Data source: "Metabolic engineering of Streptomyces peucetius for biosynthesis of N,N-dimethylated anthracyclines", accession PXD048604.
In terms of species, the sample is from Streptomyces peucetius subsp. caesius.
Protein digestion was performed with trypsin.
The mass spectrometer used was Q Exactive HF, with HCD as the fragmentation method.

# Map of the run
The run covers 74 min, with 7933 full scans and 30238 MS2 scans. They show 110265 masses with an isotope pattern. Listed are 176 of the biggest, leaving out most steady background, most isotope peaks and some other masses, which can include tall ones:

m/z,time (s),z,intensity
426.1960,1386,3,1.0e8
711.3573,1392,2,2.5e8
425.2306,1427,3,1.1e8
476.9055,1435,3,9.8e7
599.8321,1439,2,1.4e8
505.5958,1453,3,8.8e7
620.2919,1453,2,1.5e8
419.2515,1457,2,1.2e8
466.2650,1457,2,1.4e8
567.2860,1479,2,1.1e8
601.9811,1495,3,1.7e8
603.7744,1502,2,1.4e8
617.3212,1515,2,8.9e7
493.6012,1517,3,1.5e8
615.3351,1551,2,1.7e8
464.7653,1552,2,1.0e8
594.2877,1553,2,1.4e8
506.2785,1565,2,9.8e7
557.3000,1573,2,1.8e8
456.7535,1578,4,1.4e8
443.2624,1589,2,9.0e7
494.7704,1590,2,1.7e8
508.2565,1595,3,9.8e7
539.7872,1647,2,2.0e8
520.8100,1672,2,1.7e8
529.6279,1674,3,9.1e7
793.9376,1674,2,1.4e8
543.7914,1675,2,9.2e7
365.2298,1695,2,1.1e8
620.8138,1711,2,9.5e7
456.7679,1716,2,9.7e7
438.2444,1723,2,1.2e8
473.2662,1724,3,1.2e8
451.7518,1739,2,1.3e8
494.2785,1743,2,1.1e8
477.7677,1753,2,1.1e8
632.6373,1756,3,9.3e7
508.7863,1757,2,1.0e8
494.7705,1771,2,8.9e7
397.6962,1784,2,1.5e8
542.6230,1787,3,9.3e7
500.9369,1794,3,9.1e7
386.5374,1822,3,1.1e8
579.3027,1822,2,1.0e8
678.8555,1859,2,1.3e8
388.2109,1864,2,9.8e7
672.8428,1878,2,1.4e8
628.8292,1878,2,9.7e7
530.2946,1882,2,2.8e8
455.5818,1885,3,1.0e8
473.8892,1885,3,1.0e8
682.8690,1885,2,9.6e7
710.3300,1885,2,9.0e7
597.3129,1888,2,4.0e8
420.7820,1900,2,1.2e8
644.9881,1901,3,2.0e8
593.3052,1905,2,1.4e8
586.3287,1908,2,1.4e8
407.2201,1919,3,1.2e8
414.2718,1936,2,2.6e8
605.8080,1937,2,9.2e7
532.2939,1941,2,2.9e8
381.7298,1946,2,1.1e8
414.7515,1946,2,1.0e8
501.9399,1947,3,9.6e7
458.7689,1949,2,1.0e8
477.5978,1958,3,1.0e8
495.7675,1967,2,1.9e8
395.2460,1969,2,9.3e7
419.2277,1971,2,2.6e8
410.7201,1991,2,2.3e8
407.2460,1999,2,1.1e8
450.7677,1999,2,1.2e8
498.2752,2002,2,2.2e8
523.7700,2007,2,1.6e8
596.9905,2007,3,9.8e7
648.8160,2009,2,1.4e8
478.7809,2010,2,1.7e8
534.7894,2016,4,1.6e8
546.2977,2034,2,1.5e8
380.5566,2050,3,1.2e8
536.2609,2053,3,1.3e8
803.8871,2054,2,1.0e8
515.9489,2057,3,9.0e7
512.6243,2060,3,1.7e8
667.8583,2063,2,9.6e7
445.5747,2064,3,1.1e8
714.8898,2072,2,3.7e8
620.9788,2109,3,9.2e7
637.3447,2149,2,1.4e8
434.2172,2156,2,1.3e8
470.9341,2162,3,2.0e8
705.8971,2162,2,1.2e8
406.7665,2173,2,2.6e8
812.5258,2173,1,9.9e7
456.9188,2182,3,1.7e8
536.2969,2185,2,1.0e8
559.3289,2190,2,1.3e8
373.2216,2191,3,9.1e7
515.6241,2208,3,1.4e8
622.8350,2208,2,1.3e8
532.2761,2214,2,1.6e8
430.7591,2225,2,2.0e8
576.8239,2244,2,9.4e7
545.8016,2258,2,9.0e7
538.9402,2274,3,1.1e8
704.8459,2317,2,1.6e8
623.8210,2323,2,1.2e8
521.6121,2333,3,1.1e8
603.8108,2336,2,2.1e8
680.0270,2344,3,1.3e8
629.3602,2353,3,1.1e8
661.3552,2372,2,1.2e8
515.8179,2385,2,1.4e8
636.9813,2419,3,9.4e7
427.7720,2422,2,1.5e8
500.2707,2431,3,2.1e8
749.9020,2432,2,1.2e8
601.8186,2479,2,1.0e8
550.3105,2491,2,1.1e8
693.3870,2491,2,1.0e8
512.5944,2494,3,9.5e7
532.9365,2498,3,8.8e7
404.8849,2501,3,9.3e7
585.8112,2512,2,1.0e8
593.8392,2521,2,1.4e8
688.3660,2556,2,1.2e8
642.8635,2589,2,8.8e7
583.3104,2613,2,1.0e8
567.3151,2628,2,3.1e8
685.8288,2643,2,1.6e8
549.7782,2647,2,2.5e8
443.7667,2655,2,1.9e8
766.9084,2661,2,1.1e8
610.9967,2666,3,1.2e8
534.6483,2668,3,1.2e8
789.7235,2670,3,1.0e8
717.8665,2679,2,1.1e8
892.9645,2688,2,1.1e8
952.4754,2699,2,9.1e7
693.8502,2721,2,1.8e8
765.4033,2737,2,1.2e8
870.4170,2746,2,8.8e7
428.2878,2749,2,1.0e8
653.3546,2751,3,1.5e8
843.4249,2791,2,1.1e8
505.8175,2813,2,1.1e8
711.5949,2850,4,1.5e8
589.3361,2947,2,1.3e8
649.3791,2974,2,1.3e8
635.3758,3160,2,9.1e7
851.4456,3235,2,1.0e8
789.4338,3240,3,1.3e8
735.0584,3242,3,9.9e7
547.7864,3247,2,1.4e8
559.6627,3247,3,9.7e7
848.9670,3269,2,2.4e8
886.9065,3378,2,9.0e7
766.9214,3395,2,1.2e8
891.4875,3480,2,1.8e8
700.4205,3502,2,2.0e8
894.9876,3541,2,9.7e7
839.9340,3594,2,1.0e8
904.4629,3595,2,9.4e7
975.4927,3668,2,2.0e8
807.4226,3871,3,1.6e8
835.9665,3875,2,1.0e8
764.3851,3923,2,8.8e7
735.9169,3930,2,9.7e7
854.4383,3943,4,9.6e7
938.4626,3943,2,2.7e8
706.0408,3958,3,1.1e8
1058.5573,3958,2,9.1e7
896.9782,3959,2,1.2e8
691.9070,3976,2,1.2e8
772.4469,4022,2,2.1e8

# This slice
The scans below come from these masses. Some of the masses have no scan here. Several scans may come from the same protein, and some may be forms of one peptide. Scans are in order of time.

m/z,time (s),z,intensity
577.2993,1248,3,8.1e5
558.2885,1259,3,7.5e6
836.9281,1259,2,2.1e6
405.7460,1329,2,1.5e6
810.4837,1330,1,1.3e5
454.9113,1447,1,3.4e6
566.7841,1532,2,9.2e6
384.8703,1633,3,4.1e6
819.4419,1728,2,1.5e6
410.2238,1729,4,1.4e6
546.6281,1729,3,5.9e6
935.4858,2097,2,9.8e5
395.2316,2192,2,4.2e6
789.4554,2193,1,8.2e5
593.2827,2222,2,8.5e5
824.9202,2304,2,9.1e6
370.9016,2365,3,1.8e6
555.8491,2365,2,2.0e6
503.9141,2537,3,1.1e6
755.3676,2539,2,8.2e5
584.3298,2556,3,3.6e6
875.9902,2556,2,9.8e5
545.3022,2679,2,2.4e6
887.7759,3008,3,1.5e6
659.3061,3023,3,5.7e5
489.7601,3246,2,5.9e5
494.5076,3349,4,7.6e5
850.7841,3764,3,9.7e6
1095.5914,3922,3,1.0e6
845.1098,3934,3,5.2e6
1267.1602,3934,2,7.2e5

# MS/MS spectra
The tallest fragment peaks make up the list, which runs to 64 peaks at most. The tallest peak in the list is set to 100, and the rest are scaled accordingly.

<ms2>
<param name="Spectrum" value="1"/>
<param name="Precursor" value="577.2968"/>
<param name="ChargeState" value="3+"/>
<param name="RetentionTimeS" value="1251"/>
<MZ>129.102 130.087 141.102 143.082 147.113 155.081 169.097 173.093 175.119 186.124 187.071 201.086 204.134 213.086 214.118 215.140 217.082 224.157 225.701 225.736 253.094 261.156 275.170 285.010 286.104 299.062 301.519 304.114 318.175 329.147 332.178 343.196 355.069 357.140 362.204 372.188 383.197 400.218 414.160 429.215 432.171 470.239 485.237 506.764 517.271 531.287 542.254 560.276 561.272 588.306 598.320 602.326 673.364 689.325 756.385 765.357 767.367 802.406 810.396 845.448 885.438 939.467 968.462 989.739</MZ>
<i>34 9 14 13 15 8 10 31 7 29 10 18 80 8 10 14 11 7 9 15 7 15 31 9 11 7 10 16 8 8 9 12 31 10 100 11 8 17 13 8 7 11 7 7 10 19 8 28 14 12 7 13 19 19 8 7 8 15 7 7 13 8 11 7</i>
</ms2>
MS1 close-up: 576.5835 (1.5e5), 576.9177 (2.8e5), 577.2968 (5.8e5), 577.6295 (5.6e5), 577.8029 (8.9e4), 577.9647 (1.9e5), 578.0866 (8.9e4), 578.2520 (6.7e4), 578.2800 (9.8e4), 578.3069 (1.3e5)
Assignments:
* 147.113 = y1
* 261.156 = y2
* 531.287 = y5
* 602.326 = y6
* 673.364 = y7
* 845.448 = y9
* 186.124 = b1
* 400.218 = b3
* 598.320 = b5
* 756.385 = b7
* 885.438 = b8
* 129.102 = y1-H2O
* 130.087 = y1-NH3
* 372.188 = y3-NH3
* 383.197 = b3-NH3
* 968.462 = b9-H2O
* 214.118 = internal AAA
Candidates: {"[+57.0215]-KDVPTTGETAAAAAQNK": "low", "K[+57.0215]DVPTTGETAAAAAQNK": "low"}
The peaks do not settle the modification site.

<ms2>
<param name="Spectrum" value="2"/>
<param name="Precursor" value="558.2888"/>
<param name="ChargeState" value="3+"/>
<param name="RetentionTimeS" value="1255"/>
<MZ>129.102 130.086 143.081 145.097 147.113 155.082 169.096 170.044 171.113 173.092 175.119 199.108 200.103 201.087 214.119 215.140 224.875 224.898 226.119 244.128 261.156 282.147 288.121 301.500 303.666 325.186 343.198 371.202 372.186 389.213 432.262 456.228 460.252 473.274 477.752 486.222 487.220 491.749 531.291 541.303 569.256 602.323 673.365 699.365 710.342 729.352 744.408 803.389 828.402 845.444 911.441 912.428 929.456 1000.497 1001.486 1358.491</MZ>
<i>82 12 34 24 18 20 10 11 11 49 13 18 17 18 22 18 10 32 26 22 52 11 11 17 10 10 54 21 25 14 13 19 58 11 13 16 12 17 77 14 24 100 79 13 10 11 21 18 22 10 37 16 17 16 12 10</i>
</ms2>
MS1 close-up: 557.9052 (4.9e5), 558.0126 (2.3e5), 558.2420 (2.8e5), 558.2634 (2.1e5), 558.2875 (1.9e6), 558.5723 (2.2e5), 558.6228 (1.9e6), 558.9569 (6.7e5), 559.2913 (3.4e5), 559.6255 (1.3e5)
Assignments:
* 147.113 = y1
* 261.156 = y2
* 389.213 = y3
* 460.252 = y4
* 531.291 = y5
* 602.323 = y6
* 673.365 = y7
* 744.408 = y8
* 845.444 = y9
* 244.128 = b2
* 343.198 = b3
* 541.303 = b5
* 699.365 = b7
* 828.402 = b8
* 929.456 = b9
* 1000.497 = b10
* 129.102 = y1-H2O
* 130.086 = y1-NH3
* 371.202 = y3-H2O
* 372.186 = y3-NH3
* 226.119 = b2-H2O
* 325.186 = b3-H2O
* 911.441 = b9-H2O
* 912.428 = b9-NH3
* 456.228 = b9-H2O^2
* 491.749 = b10-H2O^2
* 143.081 = internal AA
* 145.097 = internal TA-CO
* 155.082 = internal TA-H2O
* 171.113 = internal PT-CO
* 173.092 = internal TA
* 199.108 = internal PT
* 200.103 = internal AQ
* 214.119 = internal AAA
* 288.121 = internal TGE
* 486.222 = internal PTTGE
Candidates: {"KDVPTTGETAAAAAQNK": "high"}

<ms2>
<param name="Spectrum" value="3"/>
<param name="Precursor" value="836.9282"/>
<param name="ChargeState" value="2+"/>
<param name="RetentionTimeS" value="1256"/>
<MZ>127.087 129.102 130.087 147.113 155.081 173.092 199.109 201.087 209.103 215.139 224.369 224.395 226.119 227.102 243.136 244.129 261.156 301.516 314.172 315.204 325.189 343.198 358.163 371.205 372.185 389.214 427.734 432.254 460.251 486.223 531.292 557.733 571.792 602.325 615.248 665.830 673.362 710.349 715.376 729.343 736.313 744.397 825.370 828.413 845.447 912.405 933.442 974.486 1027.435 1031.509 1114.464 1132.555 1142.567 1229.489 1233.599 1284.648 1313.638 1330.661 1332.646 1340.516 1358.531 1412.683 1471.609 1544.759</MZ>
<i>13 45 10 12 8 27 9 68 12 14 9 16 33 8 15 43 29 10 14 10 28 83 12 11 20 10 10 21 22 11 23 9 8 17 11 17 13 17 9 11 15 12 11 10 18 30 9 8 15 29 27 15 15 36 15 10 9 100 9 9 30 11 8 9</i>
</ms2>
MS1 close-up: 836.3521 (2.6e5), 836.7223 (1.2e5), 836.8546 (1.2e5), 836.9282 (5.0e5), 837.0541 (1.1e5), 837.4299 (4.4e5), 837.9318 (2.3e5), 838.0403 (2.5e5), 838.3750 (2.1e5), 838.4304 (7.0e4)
The same neutral mass as scan 2, at another charge and at about the same time. Recurring here: scan 2's y2, y3, y4, y5, y6, y7, y8 and y9.
Assignments:
* 147.113 = y1
* 261.156 = y2
* 389.214 = y3
* 460.251 = y4
* 531.292 = y5
* 602.325 = y6
* 673.362 = y7
* 744.397 = y8
* 845.447 = y9
* 974.486 = y10
* 1031.509 = y11
* 1132.555 = y12
* 1233.599 = y13
* 1330.661 = y14
* 665.830 = y14^2
* 715.376 = y15^2
* 1544.759 = y16
* 244.129 = b2
* 343.198 = b3
* 828.413 = b8
* 1142.567 = b12
* 571.792 = b12^2
* 1284.648 = b14
* 1412.683 = b15
* 129.102 = y1-H2O
* 130.087 = y1-NH3
* 371.205 = y3-H2O
* 372.185 = y3-NH3
* 1313.638 = y14-NH3
* 226.119 = b2-H2O
* 227.102 = b2-NH3
* 325.189 = b3-H2O
* 315.204 = a3
* 155.081 = internal TA-H2O
* 173.092 = internal TA
* 199.109 = internal PT
* 486.223 = internal PTTGE
Candidates: {"KDVPTTGETAAAAAQNK": "high"}

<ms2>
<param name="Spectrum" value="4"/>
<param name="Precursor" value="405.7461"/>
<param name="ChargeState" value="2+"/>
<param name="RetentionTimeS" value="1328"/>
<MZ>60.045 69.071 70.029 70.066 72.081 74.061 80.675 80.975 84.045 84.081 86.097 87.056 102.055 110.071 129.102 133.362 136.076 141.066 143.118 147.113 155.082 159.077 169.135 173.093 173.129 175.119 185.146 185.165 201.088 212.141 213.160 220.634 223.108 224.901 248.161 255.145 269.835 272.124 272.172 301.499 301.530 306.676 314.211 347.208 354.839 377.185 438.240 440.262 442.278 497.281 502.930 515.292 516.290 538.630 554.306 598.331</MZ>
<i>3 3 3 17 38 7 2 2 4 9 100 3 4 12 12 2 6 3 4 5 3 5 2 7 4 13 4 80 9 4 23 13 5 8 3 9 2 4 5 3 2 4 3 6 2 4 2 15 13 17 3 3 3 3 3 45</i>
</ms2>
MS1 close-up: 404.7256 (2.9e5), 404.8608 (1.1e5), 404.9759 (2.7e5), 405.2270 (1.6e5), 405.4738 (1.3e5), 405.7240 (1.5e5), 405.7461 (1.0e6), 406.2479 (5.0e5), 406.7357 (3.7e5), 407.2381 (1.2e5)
Assignments:
* 175.119 = y1
* 272.172 = y2
* 440.262 = y4
* 220.634 = y4^2
* 497.281 = y5
* 598.331 = y6
* 213.160 = b2
* 314.211 = b3
* 255.145 = y2-NH3
* 347.208 = y7-H2O^2
* 185.165 = a2
* 141.066 = internal TG-H2O
* 155.082 = internal GP
* 159.077 = internal TG
* 70.066 = imm P
* 72.081 = imm V
* 74.061 = imm T
* 86.097 = imm L/I
Candidates: {"VITGPAPR": "high"}

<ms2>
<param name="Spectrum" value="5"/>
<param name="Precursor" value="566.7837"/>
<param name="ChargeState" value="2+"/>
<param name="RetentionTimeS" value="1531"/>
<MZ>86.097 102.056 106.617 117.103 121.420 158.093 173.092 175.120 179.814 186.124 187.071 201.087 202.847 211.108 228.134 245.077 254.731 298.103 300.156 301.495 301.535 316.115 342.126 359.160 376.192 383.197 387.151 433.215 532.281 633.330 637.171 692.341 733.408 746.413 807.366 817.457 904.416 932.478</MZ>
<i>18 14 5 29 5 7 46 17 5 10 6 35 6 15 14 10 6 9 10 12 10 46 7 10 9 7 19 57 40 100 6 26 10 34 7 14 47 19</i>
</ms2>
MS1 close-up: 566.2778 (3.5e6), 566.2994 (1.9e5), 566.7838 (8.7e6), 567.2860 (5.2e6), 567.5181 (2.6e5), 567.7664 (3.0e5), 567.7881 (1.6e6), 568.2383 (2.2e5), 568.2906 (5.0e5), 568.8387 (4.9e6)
Assignments:
* 175.120 = y1
* 376.192 = y4
* 433.215 = y5
* 532.281 = y6
* 633.330 = y7
* 746.413 = y8
* 817.457 = y9
* 932.478 = y10
* 201.087 = b2
* 316.115 = b3
* 387.151 = b4
* 158.093 = y1-NH3
* 298.103 = b3-H2O
* 173.092 = a2
* 187.071 = internal DA
* 245.077 = internal ED
* 300.156 = internal DAL
* 86.097 = imm L/I
* 102.056 = imm E
Candidates: {"AEDALTVGGSGR": "high"}

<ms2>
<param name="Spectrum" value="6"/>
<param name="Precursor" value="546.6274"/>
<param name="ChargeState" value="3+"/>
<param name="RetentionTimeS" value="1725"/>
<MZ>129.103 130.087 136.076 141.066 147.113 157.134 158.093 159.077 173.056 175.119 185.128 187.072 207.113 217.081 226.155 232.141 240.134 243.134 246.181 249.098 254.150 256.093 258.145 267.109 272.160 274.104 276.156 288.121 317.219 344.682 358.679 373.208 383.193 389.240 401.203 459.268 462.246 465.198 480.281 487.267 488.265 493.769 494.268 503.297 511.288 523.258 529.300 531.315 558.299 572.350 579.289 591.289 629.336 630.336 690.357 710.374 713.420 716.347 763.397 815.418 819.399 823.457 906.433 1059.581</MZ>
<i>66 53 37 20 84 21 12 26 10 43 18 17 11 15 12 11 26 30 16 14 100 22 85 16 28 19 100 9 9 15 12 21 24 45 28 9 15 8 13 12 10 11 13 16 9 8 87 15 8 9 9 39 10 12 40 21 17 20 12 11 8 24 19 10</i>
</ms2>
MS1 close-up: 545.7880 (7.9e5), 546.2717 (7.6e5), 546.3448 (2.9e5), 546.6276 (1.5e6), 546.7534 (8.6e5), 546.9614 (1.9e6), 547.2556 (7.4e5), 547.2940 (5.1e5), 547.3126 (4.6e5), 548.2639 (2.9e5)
Assignments:
* 147.113 = y1
* 246.181 = y2
* 317.219 = y3
* 480.281 = y4
* 710.374 = y6
* 823.457 = y7
* 1059.581 = y9
* 185.128 = b2
* 579.289 = b5
* 716.347 = b6
* 358.679 = b6^2
* 815.418 = b7
* 129.103 = y1-H2O
* 130.087 = y1-NH3
* 157.134 = a2
* 465.198 = internal TEYA
* 136.076 = imm Y
Candidates: {"IAQHEHVLTEYAVK": "high"}

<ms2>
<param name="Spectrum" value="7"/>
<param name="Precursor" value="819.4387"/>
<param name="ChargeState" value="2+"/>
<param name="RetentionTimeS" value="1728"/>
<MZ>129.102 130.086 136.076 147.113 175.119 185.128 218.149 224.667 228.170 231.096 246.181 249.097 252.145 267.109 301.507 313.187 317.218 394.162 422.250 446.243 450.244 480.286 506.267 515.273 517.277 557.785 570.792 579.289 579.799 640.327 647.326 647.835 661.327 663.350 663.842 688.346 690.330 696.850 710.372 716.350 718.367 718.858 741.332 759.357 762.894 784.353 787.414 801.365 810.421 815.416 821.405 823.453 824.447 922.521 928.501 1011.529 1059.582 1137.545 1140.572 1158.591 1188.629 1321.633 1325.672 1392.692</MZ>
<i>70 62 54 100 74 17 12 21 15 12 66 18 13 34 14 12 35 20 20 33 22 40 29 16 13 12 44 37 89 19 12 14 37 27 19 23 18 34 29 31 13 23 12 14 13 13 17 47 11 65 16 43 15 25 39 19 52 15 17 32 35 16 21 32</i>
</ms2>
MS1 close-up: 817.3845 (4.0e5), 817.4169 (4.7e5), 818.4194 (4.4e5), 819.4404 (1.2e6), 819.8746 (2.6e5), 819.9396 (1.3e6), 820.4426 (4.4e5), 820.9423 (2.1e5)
The same neutral mass as scan 6, at another charge and at about the same time. Shared peaks include scan 6's b7, y1, y2, y3, y4, y6, y7 and y9.
Assignments:
* 147.113 = y1
* 246.181 = y2
* 317.218 = y3
* 480.286 = y4
* 710.372 = y6
* 823.453 = y7
* 922.521 = y8
* 1059.582 = y9
* 1188.629 = y10
* 1325.672 = y11
* 663.350 = y11^2
* 762.894 = y13^2
* 185.128 = b2
* 313.187 = b3
* 450.244 = b4
* 579.289 = b5
* 716.350 = b6
* 815.416 = b7
* 928.501 = b8
* 515.273 = b9^2
* 1158.591 = b10
* 579.799 = b10^2
* 661.327 = b11^2
* 1392.692 = b12
* 696.850 = b12^2
* 129.102 = y1-H2O
* 130.086 = y1-NH3
* 228.170 = y2-H2O
* 718.367 = y12-H2O^2
* 718.858 = y12-NH3^2
* 1011.529 = b9-H2O
* 506.267 = b9-H2O^2
* 1140.572 = b10-H2O
* 570.792 = b10-H2O^2
* 422.250 = a4
* 810.421 = p-H2O^2
* 231.096 = internal TE
* 249.097 = internal HE-H2O
* 267.109 = internal HE
* 394.162 = internal TEY
* 136.076 = imm Y
Candidates: {"IAQHEHVLTEYAVK": "high"}

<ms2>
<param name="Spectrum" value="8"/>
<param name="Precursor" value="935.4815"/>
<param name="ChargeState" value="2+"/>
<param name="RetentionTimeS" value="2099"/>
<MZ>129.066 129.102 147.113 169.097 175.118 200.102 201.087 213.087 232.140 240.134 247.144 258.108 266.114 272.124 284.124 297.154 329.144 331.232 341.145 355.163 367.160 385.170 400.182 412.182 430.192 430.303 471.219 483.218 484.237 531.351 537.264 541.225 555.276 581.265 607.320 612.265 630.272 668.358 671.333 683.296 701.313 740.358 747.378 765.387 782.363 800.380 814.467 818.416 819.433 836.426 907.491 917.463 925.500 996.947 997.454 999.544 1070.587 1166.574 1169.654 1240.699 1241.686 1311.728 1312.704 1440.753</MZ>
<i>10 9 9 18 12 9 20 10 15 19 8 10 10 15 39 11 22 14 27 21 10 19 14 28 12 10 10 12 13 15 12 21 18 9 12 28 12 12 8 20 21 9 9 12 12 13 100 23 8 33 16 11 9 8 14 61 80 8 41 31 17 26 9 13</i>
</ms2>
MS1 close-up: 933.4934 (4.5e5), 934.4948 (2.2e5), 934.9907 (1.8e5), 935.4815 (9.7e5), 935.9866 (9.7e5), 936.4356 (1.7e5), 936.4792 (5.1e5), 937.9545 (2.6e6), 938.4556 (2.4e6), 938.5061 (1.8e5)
Assignments:
* 147.113 = y1
* 331.232 = y3
* 430.303 = y4
* 531.351 = y5
* 814.467 = y8
* 999.544 = y10
* 1070.587 = y11
* 1169.654 = y12
* 1240.699 = y13
* 1311.728 = y14
* 430.192 = b5
* 630.272 = b7
* 701.313 = b8
* 800.380 = b9
* 129.102 = y1-H2O
* 925.500 = y9-NH3
* 213.087 = b2-H2O
* 284.124 = b3-H2O
* 341.145 = b4-H2O
* 412.182 = b5-H2O
* 541.225 = b6-H2O
* 612.265 = b7-H2O
* 683.296 = b8-H2O
* 782.363 = b9-H2O
* 129.066 = internal AG
* 200.102 = internal AGA
* 201.087 = internal AE
* 258.108 = internal GAE
* 272.124 = internal AEA
* 329.144 = internal AGAE
* 385.170 = internal PGET
* 484.237 = internal PGETV
* 555.276 = internal PGETVA
Candidates: {"ETAGAEAAVAGQPGETVAIK": "high"}

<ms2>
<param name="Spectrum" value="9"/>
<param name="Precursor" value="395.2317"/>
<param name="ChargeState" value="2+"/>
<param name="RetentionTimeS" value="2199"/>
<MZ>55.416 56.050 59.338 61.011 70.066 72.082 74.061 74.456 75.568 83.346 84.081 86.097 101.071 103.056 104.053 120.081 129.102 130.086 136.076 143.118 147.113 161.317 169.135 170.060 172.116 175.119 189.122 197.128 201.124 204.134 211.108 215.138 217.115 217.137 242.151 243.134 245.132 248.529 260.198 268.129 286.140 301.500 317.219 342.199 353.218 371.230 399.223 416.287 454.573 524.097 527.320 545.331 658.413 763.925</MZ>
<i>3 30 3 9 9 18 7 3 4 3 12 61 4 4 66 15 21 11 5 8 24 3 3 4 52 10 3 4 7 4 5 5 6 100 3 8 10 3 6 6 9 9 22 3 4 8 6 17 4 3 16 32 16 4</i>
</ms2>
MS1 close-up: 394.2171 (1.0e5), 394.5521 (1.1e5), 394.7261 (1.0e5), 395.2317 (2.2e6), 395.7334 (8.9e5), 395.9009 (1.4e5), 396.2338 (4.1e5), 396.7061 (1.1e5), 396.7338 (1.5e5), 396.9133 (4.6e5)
Assignments:
* 147.113 = y1
* 260.198 = y2
* 317.219 = y3
* 416.287 = y4
* 545.331 = y5
* 658.413 = y6
* 245.132 = b2
* 129.102 = y1-H2O
* 130.086 = y1-NH3
* 527.320 = y5-H2O
* 217.137 = a2
* 215.138 = internal IE-CO
* 243.134 = internal IE
* 268.129 = internal EVG-H2O
* 286.140 = internal EVG
* 399.223 = internal IEVG
* 72.082 = imm V
* 84.081 = imm K-NH3
* 86.097 = imm L/I
* 104.053 = imm M
Candidates: {"MIEVGLK": "high"}

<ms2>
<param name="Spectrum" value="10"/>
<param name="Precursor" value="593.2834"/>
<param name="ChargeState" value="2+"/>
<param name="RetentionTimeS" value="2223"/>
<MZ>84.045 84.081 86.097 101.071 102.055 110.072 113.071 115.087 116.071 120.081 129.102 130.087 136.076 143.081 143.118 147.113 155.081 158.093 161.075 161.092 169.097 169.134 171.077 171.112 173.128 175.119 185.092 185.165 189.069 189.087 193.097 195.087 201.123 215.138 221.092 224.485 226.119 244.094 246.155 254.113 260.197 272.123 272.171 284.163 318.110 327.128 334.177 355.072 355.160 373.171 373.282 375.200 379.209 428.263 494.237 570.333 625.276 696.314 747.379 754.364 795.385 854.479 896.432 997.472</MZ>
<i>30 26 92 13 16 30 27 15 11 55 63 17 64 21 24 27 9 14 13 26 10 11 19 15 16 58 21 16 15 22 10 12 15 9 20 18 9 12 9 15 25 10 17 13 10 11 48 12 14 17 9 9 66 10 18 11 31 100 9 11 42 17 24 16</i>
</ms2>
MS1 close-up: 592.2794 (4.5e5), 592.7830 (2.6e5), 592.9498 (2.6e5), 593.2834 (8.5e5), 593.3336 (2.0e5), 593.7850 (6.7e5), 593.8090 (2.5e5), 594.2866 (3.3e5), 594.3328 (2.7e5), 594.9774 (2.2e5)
Assignments:
* 175.119 = y1
* 379.209 = y3
* 494.237 = y4
* 625.276 = y5
* 696.314 = y6
* 795.385 = y7
* 896.432 = y8
* 997.472 = y9
* 189.087 = b2
* 158.093 = y1-NH3
* 171.077 = b2-H2O
* 272.123 = b3-H2O
* 373.171 = b4-H2O
* 161.092 = a2
* 318.110 = internal AMD
* 120.081 = imm F
Candidates: {"TSTTVAMDFGR": "fairly high", "STTTVAMDFGR": "very low"}
More than one sequence is compatible with the scan.

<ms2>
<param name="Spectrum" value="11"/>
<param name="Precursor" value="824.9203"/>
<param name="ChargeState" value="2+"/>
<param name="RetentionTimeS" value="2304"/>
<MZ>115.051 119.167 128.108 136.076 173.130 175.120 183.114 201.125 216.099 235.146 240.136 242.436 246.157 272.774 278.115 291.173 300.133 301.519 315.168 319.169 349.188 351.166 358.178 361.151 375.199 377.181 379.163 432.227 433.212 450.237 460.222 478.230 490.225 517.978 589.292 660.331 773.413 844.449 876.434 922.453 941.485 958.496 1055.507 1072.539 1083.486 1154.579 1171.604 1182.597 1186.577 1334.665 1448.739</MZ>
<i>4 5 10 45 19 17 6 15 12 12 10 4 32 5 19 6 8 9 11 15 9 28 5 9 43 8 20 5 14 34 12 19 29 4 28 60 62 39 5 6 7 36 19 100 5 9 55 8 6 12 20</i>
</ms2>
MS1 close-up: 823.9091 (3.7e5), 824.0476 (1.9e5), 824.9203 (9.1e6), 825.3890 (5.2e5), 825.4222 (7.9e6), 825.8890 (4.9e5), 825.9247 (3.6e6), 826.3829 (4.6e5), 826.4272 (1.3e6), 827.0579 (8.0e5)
Assignments:
* 175.120 = y1
* 246.157 = y2
* 375.199 = y3
* 490.225 = y4
* 589.292 = y5
* 660.331 = y6
* 773.413 = y7
* 844.449 = y8
* 958.496 = y9
* 1072.539 = y10
* 1171.604 = y11
* 1334.665 = y12
* 1448.739 = y14
* 201.125 = b2
* 315.168 = b4
* 478.230 = b5
* 876.434 = b9
* 358.178 = y3-NH3
* 941.485 = y9-NH3
* 1055.507 = y10-NH3
* 1154.579 = y11-NH3
* 183.114 = b2-H2O
* 240.136 = b3-H2O
* 460.222 = b5-H2O
* 173.130 = a2
* 450.237 = a5
* 115.051 = internal GG
* 216.099 = internal TGG
* 278.115 = internal GGY
* 300.133 = internal NNA
* 377.181 = internal YVN
* 379.163 = internal TGGY
* 136.076 = imm Y
Candidates: {"VTGGYVNNALAVDEAR": "high"}

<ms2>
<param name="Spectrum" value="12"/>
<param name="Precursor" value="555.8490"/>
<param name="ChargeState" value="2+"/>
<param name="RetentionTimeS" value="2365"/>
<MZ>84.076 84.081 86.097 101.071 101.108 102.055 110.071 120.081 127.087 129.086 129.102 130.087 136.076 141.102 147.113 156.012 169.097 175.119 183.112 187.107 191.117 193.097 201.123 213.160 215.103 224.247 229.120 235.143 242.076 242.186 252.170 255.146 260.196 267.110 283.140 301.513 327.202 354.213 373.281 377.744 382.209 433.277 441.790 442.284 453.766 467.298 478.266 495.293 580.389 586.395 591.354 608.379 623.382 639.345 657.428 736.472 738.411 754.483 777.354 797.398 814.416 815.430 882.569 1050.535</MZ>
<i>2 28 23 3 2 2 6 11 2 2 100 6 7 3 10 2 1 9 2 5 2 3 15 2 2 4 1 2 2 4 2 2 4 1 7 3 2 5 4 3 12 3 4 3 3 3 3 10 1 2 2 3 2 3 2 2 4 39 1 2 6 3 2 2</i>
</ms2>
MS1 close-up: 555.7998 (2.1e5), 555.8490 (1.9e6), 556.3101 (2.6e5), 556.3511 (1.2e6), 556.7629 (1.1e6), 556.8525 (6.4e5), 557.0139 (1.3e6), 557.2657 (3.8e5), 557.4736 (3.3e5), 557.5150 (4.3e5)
Assignments:
* 147.113 = y1
* 260.196 = y2
* 373.281 = y3
* 586.395 = y5
* 657.428 = y6
* 754.483 = y7
* 377.744 = y7^2
* 882.569 = y8
* 441.790 = y8^2
* 229.120 = b2
* 639.345 = b6
* 738.411 = b7
* 129.102 = y1-H2O
* 130.087 = y1-NH3
* 242.186 = y2-H2O
* 433.277 = y8-NH3^2
* 201.123 = a2
* 283.140 = internal PAN
* 327.202 = internal NVL
* 382.209 = internal PANV
* 495.293 = internal PANVL
* 608.379 = internal PANVLL
* 84.081 = imm K-NH3
* 86.097 = imm L/I
* 101.108 = imm K
Candidates: {"DLKPANVLLK": "high"}

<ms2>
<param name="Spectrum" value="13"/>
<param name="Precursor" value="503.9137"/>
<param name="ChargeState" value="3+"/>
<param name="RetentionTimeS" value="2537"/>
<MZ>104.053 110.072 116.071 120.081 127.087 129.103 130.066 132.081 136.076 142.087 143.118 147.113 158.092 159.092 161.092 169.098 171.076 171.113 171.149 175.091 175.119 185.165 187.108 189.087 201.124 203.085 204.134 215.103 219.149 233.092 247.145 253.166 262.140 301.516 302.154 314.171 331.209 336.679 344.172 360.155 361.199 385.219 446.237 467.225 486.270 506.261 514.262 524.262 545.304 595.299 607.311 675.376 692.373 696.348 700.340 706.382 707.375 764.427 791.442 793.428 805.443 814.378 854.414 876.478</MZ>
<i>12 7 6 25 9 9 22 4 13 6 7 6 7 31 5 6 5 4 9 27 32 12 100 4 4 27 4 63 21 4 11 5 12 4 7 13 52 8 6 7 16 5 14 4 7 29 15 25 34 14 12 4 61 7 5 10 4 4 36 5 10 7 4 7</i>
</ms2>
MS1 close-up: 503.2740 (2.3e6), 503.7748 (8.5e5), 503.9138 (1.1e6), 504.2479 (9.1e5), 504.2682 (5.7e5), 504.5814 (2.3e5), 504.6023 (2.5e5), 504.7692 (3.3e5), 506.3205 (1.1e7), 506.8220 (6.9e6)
Assignments:
* 175.119 = y1
* 361.199 = y2
* 524.262 = y3
* 595.299 = y4
* 696.348 = y5
* 385.219 = b3
* 514.262 = b4
* 700.340 = b5
* 814.378 = b6
* 158.092 = y1-NH3
* 344.172 = y2-NH3
* 253.166 = b2-NH3
* 127.087 = b2-NH3^2
* 486.270 = a4
* 136.076 = imm Y
* 159.092 = imm W
Candidates: {"LRDEWNTAYWR": "high"}
Further peaks fit a co-eluting peptide: MAVVTPFDK/2 at m/z 504.27, with y1 147.113, b2 203.085, y2 262.140, b3 302.154, y4 506.261, y5 607.311, y6 706.382, y7 805.443, y8 876.478

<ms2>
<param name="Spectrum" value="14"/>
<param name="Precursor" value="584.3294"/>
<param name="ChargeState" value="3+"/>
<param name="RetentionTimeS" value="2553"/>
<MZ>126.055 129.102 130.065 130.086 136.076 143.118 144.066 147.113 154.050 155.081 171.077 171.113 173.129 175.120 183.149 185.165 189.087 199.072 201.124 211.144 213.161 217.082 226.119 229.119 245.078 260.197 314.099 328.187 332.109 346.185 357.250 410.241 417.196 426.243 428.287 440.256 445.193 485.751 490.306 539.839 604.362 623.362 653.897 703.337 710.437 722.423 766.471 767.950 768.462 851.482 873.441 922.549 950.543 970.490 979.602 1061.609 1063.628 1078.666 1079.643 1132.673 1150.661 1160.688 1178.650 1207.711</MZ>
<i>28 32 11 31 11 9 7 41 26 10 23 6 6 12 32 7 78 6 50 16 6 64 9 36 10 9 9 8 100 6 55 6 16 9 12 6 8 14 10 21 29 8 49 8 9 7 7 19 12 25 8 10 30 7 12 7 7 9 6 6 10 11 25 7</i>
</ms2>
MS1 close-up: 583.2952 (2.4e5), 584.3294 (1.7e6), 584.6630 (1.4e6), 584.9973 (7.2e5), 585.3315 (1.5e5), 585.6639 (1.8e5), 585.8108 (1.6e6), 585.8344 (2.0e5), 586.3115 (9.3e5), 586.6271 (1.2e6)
Assignments:
* 147.113 = y1
* 260.197 = y2
* 357.250 = y3
* 428.287 = y4
* 979.602 = y9
* 490.306 = y9^2
* 1078.666 = y10
* 539.839 = y10^2
* 1207.711 = y11
* 604.362 = y11^2
* 653.897 = y12^2
* 710.437 = y13^2
* 767.950 = y14^2
* 217.082 = b2
* 332.109 = b3
* 445.193 = b4
* 129.102 = y1-H2O
* 130.086 = y1-NH3
* 199.072 = b2-H2O
* 314.099 = b3-H2O
* 189.087 = a2
* 417.196 = a4
* 183.149 = internal PI-CO
* 185.165 = internal IV-CO
* 201.124 = internal DI-CO
* 211.144 = internal PI
* 213.161 = internal IV
* 226.119 = internal PQ
* 229.119 = internal DI
* 245.078 = internal ED
* 328.187 = internal DIV
* 410.241 = internal PQLA
Candidates: {"SEDIVEVGRPQLAPIK": "high"}

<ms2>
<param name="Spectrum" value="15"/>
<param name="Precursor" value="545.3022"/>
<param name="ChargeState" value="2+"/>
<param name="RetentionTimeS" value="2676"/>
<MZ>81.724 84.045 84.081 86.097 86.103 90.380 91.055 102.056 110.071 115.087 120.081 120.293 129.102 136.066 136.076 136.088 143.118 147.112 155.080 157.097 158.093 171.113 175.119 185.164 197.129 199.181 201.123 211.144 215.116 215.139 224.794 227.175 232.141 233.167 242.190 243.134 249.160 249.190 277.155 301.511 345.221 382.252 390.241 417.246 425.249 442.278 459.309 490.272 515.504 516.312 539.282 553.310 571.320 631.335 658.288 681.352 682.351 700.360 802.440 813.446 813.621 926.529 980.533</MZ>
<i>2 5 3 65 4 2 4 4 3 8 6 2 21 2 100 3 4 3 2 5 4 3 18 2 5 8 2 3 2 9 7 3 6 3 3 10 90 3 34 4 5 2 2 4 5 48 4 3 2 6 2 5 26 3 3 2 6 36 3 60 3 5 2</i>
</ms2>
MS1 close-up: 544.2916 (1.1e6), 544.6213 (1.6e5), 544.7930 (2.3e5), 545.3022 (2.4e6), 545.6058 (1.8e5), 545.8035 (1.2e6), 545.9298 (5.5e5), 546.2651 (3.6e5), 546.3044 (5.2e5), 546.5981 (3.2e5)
Assignments:
* 175.119 = y1
* 232.141 = y2
* 345.221 = y3
* 442.278 = y4
* 571.320 = y5
* 700.360 = y6
* 813.446 = y7
* 926.529 = y8
* 277.155 = b2
* 390.241 = b3
* 158.093 = y1-NH3
* 215.116 = y2-NH3
* 425.249 = y4-NH3
* 553.310 = y5-H2O
* 682.351 = y6-H2O
* 249.160 = a2
* 143.118 = internal LG-CO
* 171.113 = internal LG
* 199.181 = internal LL-CO
* 211.144 = internal PL
* 215.139 = internal LE-CO
* 227.175 = internal LL
* 243.134 = internal LE
* 84.045 = imm E-H2O
* 86.097 = imm L/I
* 102.056 = imm E
* 136.076 = imm Y
Candidates: {"YLLEEPLGR": "high"}

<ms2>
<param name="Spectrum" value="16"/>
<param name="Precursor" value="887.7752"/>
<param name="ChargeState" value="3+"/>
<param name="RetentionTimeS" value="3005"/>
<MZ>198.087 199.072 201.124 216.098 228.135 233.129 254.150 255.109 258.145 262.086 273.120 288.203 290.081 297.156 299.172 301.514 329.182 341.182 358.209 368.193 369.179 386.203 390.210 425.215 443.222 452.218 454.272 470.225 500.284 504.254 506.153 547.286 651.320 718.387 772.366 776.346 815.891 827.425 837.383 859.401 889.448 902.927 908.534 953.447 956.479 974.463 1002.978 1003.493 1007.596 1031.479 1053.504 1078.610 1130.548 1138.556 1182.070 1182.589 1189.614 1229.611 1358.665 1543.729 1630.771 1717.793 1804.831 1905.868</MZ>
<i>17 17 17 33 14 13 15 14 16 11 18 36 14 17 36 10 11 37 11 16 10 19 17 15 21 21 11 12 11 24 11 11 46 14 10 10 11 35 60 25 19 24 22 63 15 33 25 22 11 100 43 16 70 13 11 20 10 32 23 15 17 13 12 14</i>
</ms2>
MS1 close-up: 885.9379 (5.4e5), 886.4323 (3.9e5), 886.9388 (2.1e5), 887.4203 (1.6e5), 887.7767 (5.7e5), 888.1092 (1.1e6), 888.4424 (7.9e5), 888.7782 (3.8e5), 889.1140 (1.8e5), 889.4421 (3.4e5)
Assignments:
* 390.210 = y3
* 504.254 = y4
* 651.320 = y5
* 974.463 = y7
* 1031.479 = y8
* 1130.548 = y9
* 1229.611 = y10
* 1358.665 = y11
* 1543.729 = y13
* 772.366 = y13^2
* 1630.771 = y14
* 815.891 = y14^2
* 1717.793 = y15
* 859.401 = y15^2
* 1804.831 = y16
* 902.927 = y16^2
* 1905.868 = y17
* 953.447 = y17^2
* 1002.978 = y18^2
* 1053.504 = y19^2
* 1138.556 = y21^2
* 1182.070 = y22^2
* 299.172 = b3
* 386.203 = b4
* 443.222 = b5
* 368.193 = b4-H2O
* 369.179 = b4-NH3
* 425.215 = b5-H2O
* 358.209 = a4
* 198.087 = internal QS-H2O
* 201.124 = internal TV
* 216.098 = internal QS
* 228.135 = internal VQ
* 255.109 = internal QSG-H2O
* 258.145 = internal SGI
* 273.120 = internal QSG
Candidates: {"AVQSGITVTSSSGQEVVGHWFNSQR": "high"}

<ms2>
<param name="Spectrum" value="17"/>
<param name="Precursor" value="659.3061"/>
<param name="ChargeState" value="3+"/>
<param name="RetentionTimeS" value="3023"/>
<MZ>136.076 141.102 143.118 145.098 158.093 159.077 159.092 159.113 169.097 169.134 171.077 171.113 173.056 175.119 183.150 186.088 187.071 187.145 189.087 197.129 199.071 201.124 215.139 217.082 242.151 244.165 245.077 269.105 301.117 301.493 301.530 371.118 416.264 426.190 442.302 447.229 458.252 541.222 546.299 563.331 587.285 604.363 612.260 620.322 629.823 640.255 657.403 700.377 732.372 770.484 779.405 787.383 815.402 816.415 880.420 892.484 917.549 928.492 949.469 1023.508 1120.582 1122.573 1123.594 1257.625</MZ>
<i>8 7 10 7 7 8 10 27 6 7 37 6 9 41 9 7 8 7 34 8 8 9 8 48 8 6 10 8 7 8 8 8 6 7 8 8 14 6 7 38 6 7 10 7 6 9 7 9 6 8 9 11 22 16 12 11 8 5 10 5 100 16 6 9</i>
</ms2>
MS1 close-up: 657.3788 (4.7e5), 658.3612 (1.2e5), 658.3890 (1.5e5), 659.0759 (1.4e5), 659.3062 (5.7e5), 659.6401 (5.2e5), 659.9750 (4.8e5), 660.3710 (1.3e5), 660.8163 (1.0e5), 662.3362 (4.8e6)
Assignments:
* 175.119 = y1
* 416.264 = y4
* 563.331 = y5
* 779.405 = y7
* 892.484 = y8
* 1120.582 = y10
* 787.383 = y14^2
* 880.420 = y16^2
* 217.082 = b2
* 158.093 = y1-NH3
* 546.299 = y5-NH3
* 620.322 = y11-H2O^2
* 199.071 = b2-H2O
* 189.087 = a2
* 143.118 = internal GI-CO
* 159.077 = internal DA-CO
* 171.113 = internal GI
* 173.056 = internal DG
* 186.088 = internal GQ
* 187.071 = internal DA
* 187.145 = internal LT-CO
* 197.129 = internal LT-H2O
* 215.139 = internal LT
* 242.151 = internal GIA
* 269.105 = internal MH
* 301.117 = internal DGQ
Candidates: {"TDADGQMHPMLTDFGIAR": "high"}

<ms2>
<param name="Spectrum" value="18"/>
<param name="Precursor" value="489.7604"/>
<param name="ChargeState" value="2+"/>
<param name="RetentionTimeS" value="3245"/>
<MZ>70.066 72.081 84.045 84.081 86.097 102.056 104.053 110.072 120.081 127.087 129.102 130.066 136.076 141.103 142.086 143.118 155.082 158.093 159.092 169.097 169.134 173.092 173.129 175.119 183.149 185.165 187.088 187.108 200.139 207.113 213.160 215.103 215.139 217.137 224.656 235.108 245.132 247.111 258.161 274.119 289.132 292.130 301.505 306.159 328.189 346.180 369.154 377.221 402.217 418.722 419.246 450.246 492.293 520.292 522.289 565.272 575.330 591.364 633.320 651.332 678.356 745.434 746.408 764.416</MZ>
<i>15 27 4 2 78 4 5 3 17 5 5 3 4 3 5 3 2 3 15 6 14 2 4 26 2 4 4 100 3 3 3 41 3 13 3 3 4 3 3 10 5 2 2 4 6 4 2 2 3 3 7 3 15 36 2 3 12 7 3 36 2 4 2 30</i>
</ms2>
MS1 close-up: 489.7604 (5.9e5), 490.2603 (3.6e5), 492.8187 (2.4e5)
Assignments:
* 175.119 = y1
* 306.159 = y2
* 419.246 = y3
* 520.292 = y4
* 651.332 = y5
* 764.416 = y6
* 215.103 = b2
* 328.189 = b3
* 158.093 = y1-NH3
* 289.132 = y2-NH3
* 402.217 = y3-NH3
* 633.320 = y5-H2O
* 746.408 = y6-H2O
* 187.108 = a2
* 185.165 = internal VL-CO
* 213.160 = internal VL
* 215.139 = internal TL
* 217.137 = internal LM-CO
* 245.132 = internal LM
* 346.180 = internal LMT
* 72.081 = imm V
* 86.097 = imm L/I
* 104.053 = imm M
Candidates: {"DVLMTLMR": "high"}

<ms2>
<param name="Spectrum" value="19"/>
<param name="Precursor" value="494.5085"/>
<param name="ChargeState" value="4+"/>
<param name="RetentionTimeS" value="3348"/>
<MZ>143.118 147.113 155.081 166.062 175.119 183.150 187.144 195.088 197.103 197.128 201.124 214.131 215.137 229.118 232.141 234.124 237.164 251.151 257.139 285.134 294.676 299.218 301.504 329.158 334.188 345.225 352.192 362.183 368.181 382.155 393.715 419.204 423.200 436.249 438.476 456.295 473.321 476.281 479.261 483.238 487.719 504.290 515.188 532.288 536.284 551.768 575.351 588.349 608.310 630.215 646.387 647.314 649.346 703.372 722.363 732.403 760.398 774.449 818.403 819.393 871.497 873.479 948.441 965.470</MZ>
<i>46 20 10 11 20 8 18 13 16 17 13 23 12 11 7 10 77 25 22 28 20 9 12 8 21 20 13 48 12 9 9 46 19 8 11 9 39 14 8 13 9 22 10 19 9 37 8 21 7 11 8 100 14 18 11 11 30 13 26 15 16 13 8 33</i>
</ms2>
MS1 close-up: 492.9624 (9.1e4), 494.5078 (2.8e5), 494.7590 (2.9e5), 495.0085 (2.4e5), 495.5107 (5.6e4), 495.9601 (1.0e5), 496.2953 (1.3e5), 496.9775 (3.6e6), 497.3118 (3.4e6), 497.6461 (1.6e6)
Assignments:
* 147.113 = y1
* 473.321 = y4
* 237.164 = y4^2
* 588.349 = y5
* 294.676 = y5^2
* 703.372 = y6
* 352.192 = y6^2
* 818.403 = y7
* 965.470 = y8
* 483.238 = y8^2
* 551.768 = y9^2
* 368.181 = y9^3
* 608.310 = y10^2
* 722.363 = y12^2
* 438.476 = y15^4
* 362.183 = b3
* 419.204 = b4
* 532.288 = b5
* 647.314 = b6
* 760.398 = b7
* 873.479 = b8
* 456.295 = y4-NH3
* 948.441 = y8-NH3
* 197.128 = a2
* 334.188 = a3
* 504.290 = a5
* 732.403 = a7
* 195.088 = internal HG
* 201.124 = internal ID-CO
* 214.131 = internal GR
* 229.118 = internal ID
* 251.151 = internal IH
* 257.139 = internal HF-CO
* 285.134 = internal HF
* 329.158 = internal DGR
* 423.200 = internal HGID
* 479.261 = internal DLLH
* 515.188 = internal HFDD
Candidates: {"[-17.0265]-QIHGIDLLHFDDDGRIK": "high"}

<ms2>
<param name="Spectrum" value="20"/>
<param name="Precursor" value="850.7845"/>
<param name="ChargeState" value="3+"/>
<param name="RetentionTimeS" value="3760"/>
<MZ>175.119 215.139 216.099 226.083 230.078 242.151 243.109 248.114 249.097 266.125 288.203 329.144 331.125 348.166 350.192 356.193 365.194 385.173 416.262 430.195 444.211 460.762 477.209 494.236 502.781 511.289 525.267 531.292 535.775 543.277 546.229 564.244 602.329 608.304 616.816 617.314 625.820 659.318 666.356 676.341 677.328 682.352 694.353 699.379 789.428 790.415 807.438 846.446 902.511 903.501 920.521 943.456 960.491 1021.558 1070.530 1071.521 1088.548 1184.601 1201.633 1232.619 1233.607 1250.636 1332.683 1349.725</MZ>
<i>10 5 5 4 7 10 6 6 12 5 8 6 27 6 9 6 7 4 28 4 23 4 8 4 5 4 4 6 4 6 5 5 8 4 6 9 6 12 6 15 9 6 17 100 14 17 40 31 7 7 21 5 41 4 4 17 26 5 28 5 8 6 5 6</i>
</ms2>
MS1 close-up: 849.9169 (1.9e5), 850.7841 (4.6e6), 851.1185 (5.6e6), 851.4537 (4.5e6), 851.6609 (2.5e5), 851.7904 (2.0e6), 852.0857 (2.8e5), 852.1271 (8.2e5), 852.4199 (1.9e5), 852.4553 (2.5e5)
Assignments:
* 175.119 = y1
* 288.203 = y2
* 416.262 = y3
* 531.292 = y4
* 602.329 = y5
* 699.379 = y6
* 350.192 = y6^2
* 846.446 = y7
* 960.491 = y8
* 1088.548 = y9
* 1201.633 = y10
* 266.125 = b2
* 365.194 = b3
* 494.236 = b4
* 694.353 = b6
* 807.438 = b7
* 920.521 = b8
* 460.762 = b8^2
* 511.289 = b9^2
* 1250.636 = b11
* 625.820 = b11^2
* 682.352 = y6-NH3
* 943.456 = y8-NH3
* 1070.530 = y9-H2O
* 1071.521 = y9-NH3
* 535.775 = y9-H2O^2
* 1184.601 = y10-NH3
* 248.114 = b2-H2O
* 249.097 = b2-NH3
* 348.166 = b3-NH3
* 477.209 = b4-NH3
* 564.244 = b5-NH3
* 676.341 = b6-H2O
* 677.328 = b6-NH3
* 789.428 = b7-H2O
* 790.415 = b7-NH3
* 902.511 = b8-H2O
* 903.501 = b8-NH3
* 1232.619 = b11-H2O
* 1233.607 = b11-NH3
* 616.816 = b11-H2O^2
* 617.314 = b11-NH3^2
* 1332.683 = b12-NH3
* 666.356 = b12-H2O^2
* 215.139 = internal LT
* 216.099 = internal TN
* 230.078 = internal ND
* 242.151 = internal LQ
* 243.109 = internal QN
* 329.144 = internal NDV
* 331.125 = internal TND
* 356.193 = internal LQN
* 430.195 = internal TNDV
* 444.211 = internal LTND
* 525.267 = internal PADQL
Candidates: {"QHVESLILTNDVLQNFPADQLR": "high"}

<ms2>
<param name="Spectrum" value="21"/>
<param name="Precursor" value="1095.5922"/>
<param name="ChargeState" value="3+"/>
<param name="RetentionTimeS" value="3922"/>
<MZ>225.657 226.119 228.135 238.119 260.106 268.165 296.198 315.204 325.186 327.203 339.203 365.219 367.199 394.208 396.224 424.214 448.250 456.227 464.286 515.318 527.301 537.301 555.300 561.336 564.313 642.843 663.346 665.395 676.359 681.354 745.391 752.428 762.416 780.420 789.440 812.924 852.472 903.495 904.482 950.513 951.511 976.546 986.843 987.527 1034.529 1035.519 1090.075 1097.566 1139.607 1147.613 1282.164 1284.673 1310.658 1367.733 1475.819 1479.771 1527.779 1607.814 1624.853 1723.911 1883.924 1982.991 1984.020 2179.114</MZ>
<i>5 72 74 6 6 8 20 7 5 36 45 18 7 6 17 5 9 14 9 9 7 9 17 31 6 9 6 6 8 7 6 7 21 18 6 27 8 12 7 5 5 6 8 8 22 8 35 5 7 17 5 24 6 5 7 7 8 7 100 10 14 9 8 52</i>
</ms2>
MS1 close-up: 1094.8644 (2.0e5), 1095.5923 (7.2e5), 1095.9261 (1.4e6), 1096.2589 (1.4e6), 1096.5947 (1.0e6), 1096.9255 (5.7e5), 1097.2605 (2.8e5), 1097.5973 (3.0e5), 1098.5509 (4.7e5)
Assignments:
* 448.250 = y4
* 561.336 = y5
* 676.359 = y6
* 789.440 = y7
* 903.495 = y8
* 1034.529 = y9
* 1147.613 = y10
* 1284.673 = y11
* 642.843 = y11^2
* 1527.779 = y14
* 1624.853 = y15
* 812.924 = y15^2
* 1723.911 = y16
* 1883.924 = y17
* 1982.991 = y18
* 2179.114 = y20
* 1090.075 = y20^2
* 1139.607 = y21^2
* 1282.164 = y24^2
* 1310.658 = y25^2
* 1479.771 = y28^2
* 228.135 = b2
* 327.203 = b3
* 665.395 = b6
* 1607.814 = y15-NH3
* 1984.020 = b20-NH3
* 226.119 = internal PQ
* 260.106 = internal VC[+57.0215]
* 268.165 = internal LGP
* 296.198 = internal VPV
* 325.186 = internal VPQ
* 339.203 = internal PQL
* 396.224 = internal PQLG
* 456.227 = internal PVVC[+57.0215]
Candidates: {"NIVPQLGPTSVPVVC[+57.0215]VPGSVHLMNLDLSSVR": "high"}

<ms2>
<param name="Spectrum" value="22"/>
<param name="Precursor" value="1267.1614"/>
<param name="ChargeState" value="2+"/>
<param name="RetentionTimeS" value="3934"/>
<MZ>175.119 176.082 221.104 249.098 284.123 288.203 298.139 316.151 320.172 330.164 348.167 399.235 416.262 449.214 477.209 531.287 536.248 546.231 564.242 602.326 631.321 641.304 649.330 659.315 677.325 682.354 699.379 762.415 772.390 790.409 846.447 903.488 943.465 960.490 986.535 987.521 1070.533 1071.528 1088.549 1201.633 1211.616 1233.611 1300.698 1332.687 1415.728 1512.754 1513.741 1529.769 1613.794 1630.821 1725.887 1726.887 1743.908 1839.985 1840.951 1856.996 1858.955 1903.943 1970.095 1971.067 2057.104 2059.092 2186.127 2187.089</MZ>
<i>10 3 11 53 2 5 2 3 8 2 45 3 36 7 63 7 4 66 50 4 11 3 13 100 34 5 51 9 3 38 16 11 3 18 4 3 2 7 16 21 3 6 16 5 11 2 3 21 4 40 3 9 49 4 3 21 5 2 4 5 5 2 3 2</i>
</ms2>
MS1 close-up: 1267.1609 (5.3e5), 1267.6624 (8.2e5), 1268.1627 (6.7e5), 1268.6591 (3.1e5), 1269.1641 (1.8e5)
Relative to scan 20, this peptide measures about 17.02 Da lighter. Shared peaks include that scan's y3, y4, y5, y6, y7, y8, y9 and y10. Shifted by that mass: that scan's b2 to 249.098, b3 to 348.167, b4 to 477.209, b6 to 677.325, b7 to 790.409.
Assignments:
* 175.119 = y1
* 288.203 = y2
* 416.262 = y3
* 531.287 = y4
* 602.326 = y5
* 699.379 = y6
* 846.447 = y7
* 960.490 = y8
* 1088.549 = y9
* 1201.633 = y10
* 1300.698 = y11
* 1415.728 = y12
* 1529.769 = y13
* 1630.821 = y14
* 1743.908 = y15
* 1856.996 = y16
* 2057.104 = y18
* 249.098 = b2
* 348.167 = b3
* 477.209 = b4
* 564.242 = b5
* 677.325 = b6
* 790.409 = b7
* 903.488 = b8
* 1233.611 = b11
* 1332.687 = b12
* 399.235 = y3-NH3
* 682.354 = y6-NH3
* 943.465 = y8-NH3
* 1070.533 = y9-H2O
* 1071.528 = y9-NH3
* 1512.754 = y13-NH3
* 1613.794 = y14-NH3
* 1725.887 = y15-H2O
* 1726.887 = y15-NH3
* 546.231 = b5-H2O
* 659.315 = b6-H2O
* 986.535 = b9-H2O
* 987.521 = b9-NH3
* 221.104 = a2
* 320.172 = a3
* 449.214 = a4
* 536.248 = a5
* 649.330 = a6
* 762.415 = a7
* 284.123 = internal PAD
* 298.139 = internal VES-H2O
* 316.151 = internal VES
* 330.164 = internal ESL
Candidates: {"[-17.0265]-QHVESLILTNDVLQNFPADQLR": "high"}

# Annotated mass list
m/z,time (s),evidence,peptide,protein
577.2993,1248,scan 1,[+57.0215]-KDVPTTGETAAAAAQNK (site uncertain),-
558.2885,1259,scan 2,KDVPTTGETAAAAAQNK,-
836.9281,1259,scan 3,KDVPTTGETAAAAAQNK,-
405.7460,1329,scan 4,VITGPAPR,Integral membrane protein (A0ABY6I791)
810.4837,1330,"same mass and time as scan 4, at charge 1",VITGPAPR,Integral membrane protein (A0ABY6I791)
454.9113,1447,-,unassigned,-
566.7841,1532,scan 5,AEDALTVGGSGR,-
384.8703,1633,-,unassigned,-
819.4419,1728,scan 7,IAQHEHVLTEYAVK,-
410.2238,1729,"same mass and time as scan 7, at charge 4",IAQHEHVLTEYAVK,-
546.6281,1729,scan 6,IAQHEHVLTEYAVK,-
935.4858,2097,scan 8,ETAGAEAAVAGQPGETVAIK,non-specific serine/threonine protein kinase (A0ABY6I5Y5)
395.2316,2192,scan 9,MIEVGLK,ftsZ
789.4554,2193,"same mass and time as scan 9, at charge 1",MIEVGLK,ftsZ
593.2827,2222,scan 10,TSTTVAMDFGR,ATP/GTP-binding protein (A0ABY6I8G7)
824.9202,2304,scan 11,VTGGYVNNALAVDEAR,-
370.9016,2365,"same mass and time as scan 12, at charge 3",DLKPANVLLK,non-specific serine/threonine protein kinase (A0ABY6I5Y5)
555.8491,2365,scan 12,DLKPANVLLK,non-specific serine/threonine protein kinase (A0ABY6I5Y5)
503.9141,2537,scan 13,LRDEWNTAYWR,Integral membrane protein (A0ABY6I791)
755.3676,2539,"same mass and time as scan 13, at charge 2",LRDEWNTAYWR,Integral membrane protein (A0ABY6I791)
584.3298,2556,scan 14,SEDIVEVGRPQLAPIK,Integral membrane protein (A0ABY6I791)
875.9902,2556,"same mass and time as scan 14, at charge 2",SEDIVEVGRPQLAPIK,Integral membrane protein (A0ABY6I791)
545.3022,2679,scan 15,YLLEEPLGR,non-specific serine/threonine protein kinase (A0ABY6I5Y5)
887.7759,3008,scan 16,AVQSGITVTSSSGQEVVGHWFNSQR,-
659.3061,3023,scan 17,TDADGQMHPMLTDFGIAR,non-specific serine/threonine protein kinase (A0ABY6I5Y5)
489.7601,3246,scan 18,DVLMTLMR,ATP/GTP-binding protein (A0ABY6I8G7)
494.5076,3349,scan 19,[-17.0265]-QIHGIDLLHFDDDGRIK,-
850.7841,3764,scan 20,QHVESLILTNDVLQNFPADQLR,-
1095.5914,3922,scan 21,NIVPQLGPTSVPVVC[+57.0215]VPGSVHLMNLDLSSVR,Integral membrane protein (A0ABY6I791)
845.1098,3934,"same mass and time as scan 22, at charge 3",[-17.0265]-QHVESLILTNDVLQNFPADQLR,-
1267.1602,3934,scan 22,[-17.0265]-QHVESLILTNDVLQNFPADQLR,-

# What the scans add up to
- Scans 4, 13, 14 and 21: 4 peptides of Integral membrane protein (OGH68_11785, A0ABY6I791). These scans cover residues 269-299, 365-380, 528-538 and 547-554 of its 692 residues.
- Scans 8, 12, 15 and 17: 4 peptides of non-specific serine/threonine protein kinase (OGH68_13540, A0ABY6I5Y5). These scans cover residues 8-16, 29-48 and 142-169 of its 549 residues.
- Scans 10 and 18: 2 peptides of ATP/GTP-binding protein (OGH68_12055, A0ABY6I8G7). These scans cover residues 74-84 and 187-194 of its 206 residues.